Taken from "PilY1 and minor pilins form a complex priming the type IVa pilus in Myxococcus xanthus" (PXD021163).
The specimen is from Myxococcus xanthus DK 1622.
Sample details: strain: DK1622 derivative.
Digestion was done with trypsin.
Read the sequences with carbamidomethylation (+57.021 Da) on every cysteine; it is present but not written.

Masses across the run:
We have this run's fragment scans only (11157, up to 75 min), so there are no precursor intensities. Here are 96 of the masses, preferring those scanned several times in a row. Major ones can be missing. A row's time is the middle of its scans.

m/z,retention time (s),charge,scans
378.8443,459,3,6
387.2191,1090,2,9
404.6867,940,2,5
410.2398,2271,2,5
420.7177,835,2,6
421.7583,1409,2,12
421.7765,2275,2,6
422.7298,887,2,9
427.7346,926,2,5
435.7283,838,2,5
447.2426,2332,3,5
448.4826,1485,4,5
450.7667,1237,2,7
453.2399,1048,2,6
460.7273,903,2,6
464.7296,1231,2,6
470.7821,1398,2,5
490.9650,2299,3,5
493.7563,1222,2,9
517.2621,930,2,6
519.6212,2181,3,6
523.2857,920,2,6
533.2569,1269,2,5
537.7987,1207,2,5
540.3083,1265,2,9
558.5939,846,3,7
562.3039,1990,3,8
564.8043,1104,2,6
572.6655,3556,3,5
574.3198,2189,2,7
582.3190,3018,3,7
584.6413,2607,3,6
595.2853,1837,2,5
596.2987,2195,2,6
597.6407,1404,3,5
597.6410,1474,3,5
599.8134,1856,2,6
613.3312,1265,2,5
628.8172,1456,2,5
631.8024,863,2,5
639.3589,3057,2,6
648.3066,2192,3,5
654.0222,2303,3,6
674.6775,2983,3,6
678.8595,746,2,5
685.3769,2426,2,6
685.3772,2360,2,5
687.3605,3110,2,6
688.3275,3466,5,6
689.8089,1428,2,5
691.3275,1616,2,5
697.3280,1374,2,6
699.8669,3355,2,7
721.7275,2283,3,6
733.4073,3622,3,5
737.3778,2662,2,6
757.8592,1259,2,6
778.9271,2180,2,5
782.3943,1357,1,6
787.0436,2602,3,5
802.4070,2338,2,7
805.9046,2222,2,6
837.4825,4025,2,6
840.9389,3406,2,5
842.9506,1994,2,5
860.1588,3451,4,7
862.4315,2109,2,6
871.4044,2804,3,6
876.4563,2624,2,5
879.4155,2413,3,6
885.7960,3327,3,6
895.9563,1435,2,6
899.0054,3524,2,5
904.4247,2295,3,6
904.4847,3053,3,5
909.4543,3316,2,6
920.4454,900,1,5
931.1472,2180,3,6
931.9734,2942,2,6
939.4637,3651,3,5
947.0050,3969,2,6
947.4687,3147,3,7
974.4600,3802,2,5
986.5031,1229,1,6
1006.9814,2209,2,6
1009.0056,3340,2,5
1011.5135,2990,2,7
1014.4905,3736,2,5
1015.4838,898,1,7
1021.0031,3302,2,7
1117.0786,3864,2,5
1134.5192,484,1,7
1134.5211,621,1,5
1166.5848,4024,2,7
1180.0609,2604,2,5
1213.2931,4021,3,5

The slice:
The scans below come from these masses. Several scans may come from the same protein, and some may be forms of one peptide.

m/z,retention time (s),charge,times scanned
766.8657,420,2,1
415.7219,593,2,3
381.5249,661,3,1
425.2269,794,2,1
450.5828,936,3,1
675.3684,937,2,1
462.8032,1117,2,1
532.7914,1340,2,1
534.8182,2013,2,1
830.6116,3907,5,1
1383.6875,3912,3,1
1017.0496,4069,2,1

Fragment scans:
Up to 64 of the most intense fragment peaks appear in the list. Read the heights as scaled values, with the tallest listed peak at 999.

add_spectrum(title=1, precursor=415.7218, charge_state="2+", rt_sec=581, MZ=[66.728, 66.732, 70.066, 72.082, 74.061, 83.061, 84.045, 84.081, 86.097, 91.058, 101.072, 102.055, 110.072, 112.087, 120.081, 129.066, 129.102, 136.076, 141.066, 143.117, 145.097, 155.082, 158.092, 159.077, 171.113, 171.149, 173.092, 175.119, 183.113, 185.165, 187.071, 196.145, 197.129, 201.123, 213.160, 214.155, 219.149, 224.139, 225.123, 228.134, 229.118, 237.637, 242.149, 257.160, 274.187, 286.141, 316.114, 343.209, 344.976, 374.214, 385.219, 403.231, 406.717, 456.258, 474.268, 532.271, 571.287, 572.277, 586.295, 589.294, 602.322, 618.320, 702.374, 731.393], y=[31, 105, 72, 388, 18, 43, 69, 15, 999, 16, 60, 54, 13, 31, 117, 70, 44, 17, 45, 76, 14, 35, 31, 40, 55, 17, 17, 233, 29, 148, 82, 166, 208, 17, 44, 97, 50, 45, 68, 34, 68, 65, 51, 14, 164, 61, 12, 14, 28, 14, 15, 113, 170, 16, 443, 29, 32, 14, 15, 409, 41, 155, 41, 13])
Peptide call: QIDAEVR
P(correct): 0.98
Matched peaks: 86.097 -> Imm-L/I, 474.268 -> y4, 589.294 -> y5, 72.082 -> Imm-V, 175.119 -> y1, 406.717 -> precursor-H2O^2, 274.187 -> y2, 403.231 -> y3, 214.155 -> a2, 187.071 -> internal DA, 84.045 -> Imm-E-H2O, 225.123 -> b2-NH3, 229.118 -> internal ID, 237.637 -> y4^2, 101.072 -> a1, 102.055 -> Imm-E, 242.149 -> b2, 224.139 -> b2-H2O, 702.374 -> y6, 159.077 -> internal DA-CO, 571.287 -> y5-H2O, 158.092 -> y1-NH3, 112.087 -> Imm-R-NH3, 201.123 -> internal ID-CO, 456.258 -> y4-H2O, 385.219 -> y3-H2O, 257.160 -> y2-NH3, 316.114 -> internal DAE

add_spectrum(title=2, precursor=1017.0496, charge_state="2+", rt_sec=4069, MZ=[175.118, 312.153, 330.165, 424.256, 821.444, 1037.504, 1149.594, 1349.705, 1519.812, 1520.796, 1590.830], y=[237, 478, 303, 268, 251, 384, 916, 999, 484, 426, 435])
Peptide call: LESIAGLTVLTDVEVNGFR
P(correct): 0.90
Matched peaks: 1349.705 -> y12, 1149.594 -> y10, 1519.812 -> y14, 312.153 -> b3-H2O, 1590.830 -> y15, 330.165 -> b3, 175.118 -> y1

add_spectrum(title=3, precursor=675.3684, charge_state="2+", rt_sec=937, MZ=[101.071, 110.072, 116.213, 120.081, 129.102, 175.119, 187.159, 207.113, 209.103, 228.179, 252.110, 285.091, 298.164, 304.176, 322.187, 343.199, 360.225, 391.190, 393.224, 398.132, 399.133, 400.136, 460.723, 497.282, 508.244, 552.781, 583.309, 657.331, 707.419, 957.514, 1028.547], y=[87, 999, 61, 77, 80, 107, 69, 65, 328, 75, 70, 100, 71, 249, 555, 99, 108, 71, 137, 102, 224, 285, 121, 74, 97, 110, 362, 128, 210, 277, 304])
Peptide call: ALHAYSPLHNVK
P(correct): 0.99
Matched peaks: 110.072 -> Imm-H, 322.187 -> b3, 583.309 -> y10^2, 209.103 -> internal HA, 1028.547 -> y9, 957.514 -> y8, 304.176 -> b3-H2O, 707.419 -> y6, 393.224 -> b4, 552.781 -> b10^2, 360.225 -> y3, 343.199 -> y3-NH3, 129.102 -> y1-H2O, 497.282 -> y4, 252.110 -> internal HN

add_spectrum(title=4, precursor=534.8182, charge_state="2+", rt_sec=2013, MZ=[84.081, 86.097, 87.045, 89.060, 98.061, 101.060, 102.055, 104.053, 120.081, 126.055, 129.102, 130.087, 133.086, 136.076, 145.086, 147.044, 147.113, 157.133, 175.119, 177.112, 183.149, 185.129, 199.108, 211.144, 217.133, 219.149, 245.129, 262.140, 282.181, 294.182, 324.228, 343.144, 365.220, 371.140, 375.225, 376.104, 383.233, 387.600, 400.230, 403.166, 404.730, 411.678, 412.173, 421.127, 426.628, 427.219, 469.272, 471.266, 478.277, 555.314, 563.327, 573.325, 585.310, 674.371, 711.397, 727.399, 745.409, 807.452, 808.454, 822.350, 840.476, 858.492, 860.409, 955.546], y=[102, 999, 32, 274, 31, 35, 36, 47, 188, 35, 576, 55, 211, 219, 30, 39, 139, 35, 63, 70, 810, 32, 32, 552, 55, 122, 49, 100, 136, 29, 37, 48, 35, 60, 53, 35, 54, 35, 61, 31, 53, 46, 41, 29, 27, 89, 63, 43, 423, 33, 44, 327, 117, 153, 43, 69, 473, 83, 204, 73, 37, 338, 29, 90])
Peptide call: LPLATPTLDK
P(correct): 0.99
Matched peaks: 86.097 -> Imm-L/I, 183.149 -> a2, 129.102 -> y1-H2O, 211.144 -> b2, 745.409 -> y7, 478.277 -> y9^2, 858.492 -> y8, 573.325 -> y5, 674.371 -> y6, 147.113 -> y1, 282.181 -> internal PLA, 84.081 -> Imm-K-NH3, 262.140 -> y2, 955.546 -> y9, 427.219 -> internal PTLD, 727.399 -> y7-H2O, 469.272 -> y9-H2O^2, 130.087 -> y1-NH3, 375.225 -> y3, 840.476 -> y8-H2O, 324.228 -> b3, 157.133 -> internal LA-CO, 555.314 -> y5-H2O, 185.129 -> internal LA, 199.108 -> internal TP

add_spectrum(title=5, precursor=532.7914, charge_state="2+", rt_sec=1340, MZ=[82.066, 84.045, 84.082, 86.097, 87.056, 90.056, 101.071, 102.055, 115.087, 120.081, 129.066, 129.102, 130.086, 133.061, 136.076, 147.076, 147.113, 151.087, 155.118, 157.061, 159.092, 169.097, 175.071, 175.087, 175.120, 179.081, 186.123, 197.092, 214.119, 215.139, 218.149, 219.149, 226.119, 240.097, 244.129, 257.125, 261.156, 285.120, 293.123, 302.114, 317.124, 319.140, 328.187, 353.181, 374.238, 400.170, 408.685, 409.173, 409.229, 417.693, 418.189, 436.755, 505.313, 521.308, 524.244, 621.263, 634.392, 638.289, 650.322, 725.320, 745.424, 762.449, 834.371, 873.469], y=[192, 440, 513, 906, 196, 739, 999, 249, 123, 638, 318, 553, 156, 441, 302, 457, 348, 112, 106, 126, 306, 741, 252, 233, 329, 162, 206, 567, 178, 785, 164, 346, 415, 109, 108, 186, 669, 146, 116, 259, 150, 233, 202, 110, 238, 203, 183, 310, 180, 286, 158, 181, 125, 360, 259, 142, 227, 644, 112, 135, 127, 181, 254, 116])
Peptide call: SSQQIFLNK
P(correct): 0.99
Matched peaks: 101.071 -> Imm-Q, 86.097 -> Imm-L/I, 261.156 -> y2, 120.081 -> Imm-F, 129.102 -> y1-H2O, 84.082 -> Imm-K-NH3, 147.076 -> a2, 84.045 -> Imm-Q-NH3, 521.308 -> y4, 147.113 -> y1, 175.071 -> b2, 374.238 -> y3, 634.392 -> y5, 87.056 -> Imm-N, 762.449 -> y6, 130.086 -> y1-NH3, 285.120 -> b3-H2O, 745.424 -> y6-NH3, 157.061 -> b2-H2O, 244.129 -> y2-NH3

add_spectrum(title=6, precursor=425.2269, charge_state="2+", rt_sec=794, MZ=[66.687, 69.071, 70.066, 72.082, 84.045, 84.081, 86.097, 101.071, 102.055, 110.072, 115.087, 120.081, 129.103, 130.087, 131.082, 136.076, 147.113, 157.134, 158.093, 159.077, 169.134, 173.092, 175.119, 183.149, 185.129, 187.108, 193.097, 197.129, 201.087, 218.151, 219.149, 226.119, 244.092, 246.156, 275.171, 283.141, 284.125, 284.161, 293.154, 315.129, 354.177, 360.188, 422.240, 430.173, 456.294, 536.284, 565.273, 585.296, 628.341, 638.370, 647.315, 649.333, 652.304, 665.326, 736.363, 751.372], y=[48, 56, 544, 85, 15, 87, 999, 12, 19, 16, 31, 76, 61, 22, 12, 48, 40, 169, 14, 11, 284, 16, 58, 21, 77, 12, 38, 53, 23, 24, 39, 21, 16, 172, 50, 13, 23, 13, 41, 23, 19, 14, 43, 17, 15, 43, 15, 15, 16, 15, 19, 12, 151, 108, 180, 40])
Peptide call: IAENFGAK
P(correct): 0.99
Matched peaks: 86.097 -> Imm-L/I, 736.363 -> y7, 157.134 -> a2, 665.326 -> y6, 84.081 -> Imm-K-NH3, 185.129 -> b2, 120.081 -> Imm-F, 129.103 -> y1-H2O, 275.171 -> y3, 422.240 -> y4, 536.284 -> y5, 147.113 -> y1, 218.151 -> y2, 315.129 -> internal AEN, 201.087 -> internal AE, 130.087 -> y1-NH3, 647.315 -> y6-H2O, 102.055 -> Imm-E, 244.092 -> internal EN, 173.092 -> internal AE-CO, 84.045 -> Imm-E-H2O

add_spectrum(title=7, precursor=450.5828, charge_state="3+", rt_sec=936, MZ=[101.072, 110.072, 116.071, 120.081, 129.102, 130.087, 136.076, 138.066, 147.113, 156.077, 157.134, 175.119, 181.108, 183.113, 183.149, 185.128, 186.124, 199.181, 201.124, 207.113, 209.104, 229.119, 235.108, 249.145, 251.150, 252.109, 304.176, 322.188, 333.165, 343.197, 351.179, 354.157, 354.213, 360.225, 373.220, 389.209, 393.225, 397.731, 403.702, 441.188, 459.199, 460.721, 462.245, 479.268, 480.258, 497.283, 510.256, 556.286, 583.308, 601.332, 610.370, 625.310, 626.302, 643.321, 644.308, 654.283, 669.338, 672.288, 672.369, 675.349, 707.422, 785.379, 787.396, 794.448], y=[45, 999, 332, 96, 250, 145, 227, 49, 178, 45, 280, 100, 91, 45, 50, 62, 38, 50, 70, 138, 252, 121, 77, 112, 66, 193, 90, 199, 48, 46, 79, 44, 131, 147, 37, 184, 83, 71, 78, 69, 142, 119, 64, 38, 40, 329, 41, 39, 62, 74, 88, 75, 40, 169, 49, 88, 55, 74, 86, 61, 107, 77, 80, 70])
Same neutral mass as scan 3, at another charge and at about the same time. Recurring here: scan 3's b3, b4, y3, y4, y6 and y10^2.
Peptide call: ALHAYSPLHNVK
P(correct): 0.99
Matched peaks: 110.072 -> Imm-H, 497.283 -> y4, 157.134 -> a2, 209.104 -> internal HA, 129.102 -> y1-H2O, 136.076 -> Imm-Y, 322.188 -> b3, 252.109 -> internal HN, 389.209 -> y10^3, 147.113 -> y1, 643.321 -> b6, 360.225 -> y3, 130.087 -> y1-NH3, 459.199 -> internal HAYS, 207.113 -> internal AY-CO, 354.213 -> y6^2, 249.145 -> y4^2, 707.422 -> y6, 181.108 -> internal HA-CO, 304.176 -> b3-H2O, 610.370 -> y5, 393.225 -> b4, 351.179 -> internal HNV, 235.108 -> internal AY, 625.310 -> b6-H2O, 397.731 -> y7^2, 794.448 -> y7, 251.150 -> internal LH, 462.245 -> internal PLHN, 583.308 -> y10^2, 185.128 -> b2, 343.197 -> y3-NH3, 480.258 -> y4-NH3, 556.286 -> b5, 479.268 -> y8^2

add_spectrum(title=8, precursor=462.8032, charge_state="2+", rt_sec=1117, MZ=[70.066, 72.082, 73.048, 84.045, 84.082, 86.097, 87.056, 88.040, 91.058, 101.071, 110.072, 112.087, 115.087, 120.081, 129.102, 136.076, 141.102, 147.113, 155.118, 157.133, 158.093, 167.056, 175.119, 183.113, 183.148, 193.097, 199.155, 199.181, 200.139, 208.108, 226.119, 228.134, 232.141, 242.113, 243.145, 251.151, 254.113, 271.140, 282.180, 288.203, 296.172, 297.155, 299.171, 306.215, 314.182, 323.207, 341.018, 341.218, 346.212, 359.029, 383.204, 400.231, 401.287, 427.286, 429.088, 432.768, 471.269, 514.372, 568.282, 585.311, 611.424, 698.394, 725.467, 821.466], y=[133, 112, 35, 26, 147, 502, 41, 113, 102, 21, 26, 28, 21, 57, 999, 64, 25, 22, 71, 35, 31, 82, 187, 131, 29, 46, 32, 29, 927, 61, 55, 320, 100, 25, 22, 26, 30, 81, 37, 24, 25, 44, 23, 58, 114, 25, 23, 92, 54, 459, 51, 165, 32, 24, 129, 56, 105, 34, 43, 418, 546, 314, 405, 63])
Peptide call: AKNPILLR
P(correct): 0.99
Matched peaks: 200.139 -> b2, 611.424 -> y5, 86.097 -> Imm-L/I, 725.467 -> y6, 175.119 -> y1, 84.082 -> Imm-K-NH3, 70.066 -> Imm-P, 183.113 -> b2-NH3, 314.182 -> b3, 306.215 -> y5^2, 297.155 -> b3-NH3, 87.056 -> Imm-N, 514.372 -> y4, 401.287 -> y3, 158.093 -> y1-NH3, 112.087 -> Imm-R-NH3, 296.172 -> b3-H2O, 427.286 -> y7^2, 288.203 -> y2

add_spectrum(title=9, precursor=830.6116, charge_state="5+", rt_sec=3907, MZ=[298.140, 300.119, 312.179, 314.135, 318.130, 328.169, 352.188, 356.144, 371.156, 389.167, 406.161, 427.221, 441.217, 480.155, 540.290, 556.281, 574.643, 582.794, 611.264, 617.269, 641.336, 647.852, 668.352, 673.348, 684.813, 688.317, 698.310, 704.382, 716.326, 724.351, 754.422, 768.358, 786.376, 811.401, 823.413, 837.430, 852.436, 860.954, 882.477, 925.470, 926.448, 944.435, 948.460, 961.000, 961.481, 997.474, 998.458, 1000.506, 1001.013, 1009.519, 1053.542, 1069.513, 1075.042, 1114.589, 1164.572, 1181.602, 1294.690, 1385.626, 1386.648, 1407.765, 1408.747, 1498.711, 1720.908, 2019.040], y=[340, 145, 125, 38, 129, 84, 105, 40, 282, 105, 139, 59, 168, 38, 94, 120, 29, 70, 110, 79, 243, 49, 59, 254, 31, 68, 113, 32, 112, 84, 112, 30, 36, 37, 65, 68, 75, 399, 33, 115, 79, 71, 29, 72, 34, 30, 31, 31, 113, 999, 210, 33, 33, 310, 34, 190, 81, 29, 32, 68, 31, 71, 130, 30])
Peptide call: SETAPMVLDTEGTAIFEEPIPAEPTDLLQGNQLTVEHR
P(correct): 0.99
Matched peaks: 1009.519 -> y18^2, 860.954 -> y15^2, 298.140 -> internal PAE, 1114.589 -> y20^2, 371.156 -> b4-H2O, 673.348 -> y18^3, 641.336 -> y5, 1053.542 -> y9, 1181.602 -> y10, 441.217 -> y3, 300.119 -> b3-H2O, 406.161 -> internal FEE, 1720.908 -> y15, 318.130 -> b3, 312.179 -> y2, 556.281 -> internal PMVLD, 925.470 -> y16^2, 698.310 -> b7-H2O, 1001.013 -> y18-NH3^2, 716.326 -> b7, 754.422 -> y6, 611.264 -> internal PAEPTD, 389.167 -> b4, 540.290 -> y4, 328.169 -> internal PMV, 1294.690 -> y11, 617.269 -> b6, 852.436 -> y15-NH3^2, 961.000 -> y17^2, 944.435 -> b9, 1498.711 -> b15-H2O, 582.794 -> y10-NH3^2, 1407.765 -> y12, 427.221 -> internal PTDL, 647.852 -> y11^2, 356.144 -> internal EEP, 314.135 -> internal PTD, 811.401 -> b8-H2O, 1164.572 -> y10-NH3, 882.477 -> y7, 704.382 -> y12^2, 1000.506 -> y18-H2O^2, 1385.626 -> b14-H2O

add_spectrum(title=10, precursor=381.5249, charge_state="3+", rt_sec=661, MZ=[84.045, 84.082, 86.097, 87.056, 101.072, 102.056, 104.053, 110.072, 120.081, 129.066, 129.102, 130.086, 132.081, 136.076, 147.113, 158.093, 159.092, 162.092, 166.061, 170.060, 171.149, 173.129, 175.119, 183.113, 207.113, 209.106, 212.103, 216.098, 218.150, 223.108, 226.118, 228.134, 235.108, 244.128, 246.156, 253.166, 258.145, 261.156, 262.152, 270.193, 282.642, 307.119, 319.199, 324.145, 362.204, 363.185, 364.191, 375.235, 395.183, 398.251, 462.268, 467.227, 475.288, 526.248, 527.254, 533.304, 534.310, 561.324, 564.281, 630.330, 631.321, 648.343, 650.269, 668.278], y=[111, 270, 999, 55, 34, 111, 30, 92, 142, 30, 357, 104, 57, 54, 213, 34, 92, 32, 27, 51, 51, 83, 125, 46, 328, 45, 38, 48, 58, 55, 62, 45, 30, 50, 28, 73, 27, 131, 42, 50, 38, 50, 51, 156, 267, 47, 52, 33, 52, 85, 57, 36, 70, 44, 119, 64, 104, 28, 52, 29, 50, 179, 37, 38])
Peptide call: WHAEGSLTNK
P(correct): 0.99
Matched peaks: 86.097 -> Imm-L/I, 129.102 -> y1-H2O, 84.082 -> Imm-K-NH3, 362.204 -> y3, 147.113 -> y1, 324.145 -> b2, 261.156 -> y2, 84.045 -> Imm-E-H2O, 102.056 -> Imm-E, 130.086 -> y1-NH3, 110.072 -> Imm-H, 159.092 -> Imm-W, 475.288 -> y4, 87.056 -> Imm-N, 395.183 -> b3, 244.128 -> y2-NH3, 668.278 -> b6, 650.269 -> b6-H2O, 258.145 -> internal GSL

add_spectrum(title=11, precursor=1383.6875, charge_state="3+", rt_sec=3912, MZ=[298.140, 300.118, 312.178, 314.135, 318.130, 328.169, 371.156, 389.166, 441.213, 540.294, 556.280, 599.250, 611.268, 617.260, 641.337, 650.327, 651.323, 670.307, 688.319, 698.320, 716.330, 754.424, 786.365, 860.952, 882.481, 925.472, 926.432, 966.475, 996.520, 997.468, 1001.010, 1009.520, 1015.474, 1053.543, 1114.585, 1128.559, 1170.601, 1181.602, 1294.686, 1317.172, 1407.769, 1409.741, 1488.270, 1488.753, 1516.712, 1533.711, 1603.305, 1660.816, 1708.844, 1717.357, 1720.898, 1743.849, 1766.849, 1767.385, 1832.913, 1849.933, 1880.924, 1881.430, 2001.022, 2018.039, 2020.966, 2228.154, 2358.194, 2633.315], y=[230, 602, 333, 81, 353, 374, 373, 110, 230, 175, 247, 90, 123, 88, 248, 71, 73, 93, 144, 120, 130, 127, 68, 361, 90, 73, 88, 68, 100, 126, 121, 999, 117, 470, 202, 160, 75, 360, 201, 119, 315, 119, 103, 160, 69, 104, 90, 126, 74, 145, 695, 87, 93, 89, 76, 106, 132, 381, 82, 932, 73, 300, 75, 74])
The same neutral mass as scan 9, in a different charge state and at about the same time. Recurring here: that scan's y10, y11, y12, y15, y15^2, y16^2, y18^2 and y20^2.
Peptide call: SETAPMVLDTEGTAIFEEPIPAEPTDLLQGNQLTVEHR
P(correct): 0.99
Matched peaks: 1009.520 -> y18^2, 2018.039 -> y18, 1720.898 -> y15, 300.118 -> b3-H2O, 1053.543 -> y9, 1881.430 -> y34^2 13C, 328.169 -> internal PMV, 371.156 -> b4-H2O, 860.952 -> y15^2, 1181.602 -> y10, 318.130 -> b3, 312.178 -> y2, 1407.769 -> y12, 2228.154 -> y20, 641.337 -> y5, 556.280 -> internal PMVLD, 298.140 -> internal PAE, 1114.585 -> y20^2, 1294.686 -> y11, 540.294 -> y4, 1717.357 -> y31^2, 1880.924 -> y34^2, 716.330 -> b7, 754.424 -> y6, 1660.816 -> y30^2, 611.268 -> internal PAEPTD, 1001.010 -> y18-NH3^2, 698.320 -> b7-H2O, 1317.172 -> y23^2, 389.166 -> b4, 1849.933 -> y16, 1488.270 -> y27^2, 996.520 -> y8, 1603.305 -> y29^2, 882.481 -> y7, 599.250 -> b6-H2O, 617.260 -> b6, 926.432 -> b9-H2O, 314.135 -> internal PTD, 1832.913 -> y16-NH3, 1170.601 -> y21-NH3^2, 1708.844 -> y31-NH3^2, 2633.315 -> y23, 925.472 -> y16^2, 1516.712 -> b15

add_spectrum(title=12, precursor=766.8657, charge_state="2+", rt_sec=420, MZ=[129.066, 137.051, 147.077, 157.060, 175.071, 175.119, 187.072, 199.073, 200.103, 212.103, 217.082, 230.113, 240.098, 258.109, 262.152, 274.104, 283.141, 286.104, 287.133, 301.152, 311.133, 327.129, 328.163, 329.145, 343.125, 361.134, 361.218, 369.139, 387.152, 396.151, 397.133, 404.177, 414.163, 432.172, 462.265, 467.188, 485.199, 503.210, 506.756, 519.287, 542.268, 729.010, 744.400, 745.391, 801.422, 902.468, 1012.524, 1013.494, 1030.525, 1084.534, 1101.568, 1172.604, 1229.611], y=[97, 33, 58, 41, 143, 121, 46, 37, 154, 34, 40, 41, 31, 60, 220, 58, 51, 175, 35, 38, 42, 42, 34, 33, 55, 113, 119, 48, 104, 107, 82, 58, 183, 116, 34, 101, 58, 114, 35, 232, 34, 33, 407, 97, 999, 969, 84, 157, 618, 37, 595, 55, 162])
Peptide call: SSEGAAQTGPQGTVSR
P(correct): 0.99
Matched peaks: 801.422 -> y8, 902.468 -> y9, 1030.525 -> y10, 1101.568 -> y11, 744.400 -> y7, 519.287 -> y5, 262.152 -> y2, 414.163 -> b5-H2O, 286.104 -> b3-H2O, 1229.611 -> y13, 1013.494 -> y10-NH3, 200.103 -> internal AQ, 175.071 -> b2, 175.119 -> y1, 361.218 -> y3, 432.172 -> b5, 503.210 -> b6, 361.134 -> b4, 129.066 -> internal GA, 1012.524 -> y10-H2O, 258.109 -> internal EGA, 485.199 -> b6-H2O, 147.077 -> a2, 274.104 -> internal SEG, 404.177 -> a5, 1172.604 -> y12, 343.125 -> b4-H2O, 283.141 -> internal GPQ, 187.072 -> internal EG, 157.060 -> b2-H2O, 230.113 -> internal QT, 217.082 -> internal SE, 301.152 -> internal AQT, 1084.534 -> y11-NH3, 199.073 -> internal SE-H2O, 506.756 -> y10-H2O^2, 287.133 -> internal QTG, 328.163 -> internal GAAQ, 462.265 -> y4, 212.103 -> internal QT-H2O, 329.145 -> internal EGAA, 240.098 -> internal EGA-H2O

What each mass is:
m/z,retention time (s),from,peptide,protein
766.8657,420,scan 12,SSEGAAQTGPQGTVSR,YtxH domain-containing protein (Q1D8T6)
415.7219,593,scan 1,QIDAEVR,ftsH
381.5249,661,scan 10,WHAEGSLTNK,prolyl oligopeptidase (Q1D7P1)
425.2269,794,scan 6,IAENFGAK,Lipoprotein (Q1D0I5)
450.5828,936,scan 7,ALHAYSPLHNVK,prolyl oligopeptidase (Q1D7P1)
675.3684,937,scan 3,ALHAYSPLHNVK,prolyl oligopeptidase (Q1D7P1)
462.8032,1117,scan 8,AKNPILLR,prolyl oligopeptidase (Q1D7P1)
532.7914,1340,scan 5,SSQQIFLNK,Serine/threonine protein kinase (Q1D418)
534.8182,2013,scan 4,LPLATPTLDK,prolyl oligopeptidase (Q1D7P1)
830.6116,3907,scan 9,SETAPMVLDTEGTAIFEEPIPAEPTDLLQGNQLTVEHR,Lipoprotein (Q1CXP7)
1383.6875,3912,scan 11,SETAPMVLDTEGTAIFEEPIPAEPTDLLQGNQLTVEHR,Lipoprotein (Q1CXP7)
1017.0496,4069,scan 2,LESIAGLTVLTDVEVNGFR,Lipoprotein (Q1CXP7)

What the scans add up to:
- Scans 2, 9 and 11: 2 peptides of Lipoprotein (MXAN_6709, Q1CXP7). These scans cover residues 59-77 and 107-144 of its 485 residues.
- Scans 3, 4, 7, 8 and 10: 4 peptides of prolyl oligopeptidase (MXAN_3129, Q1D7P1). These scans cover residues 344-353, 536-545, 632-643 and 680-687 of its 735 residues.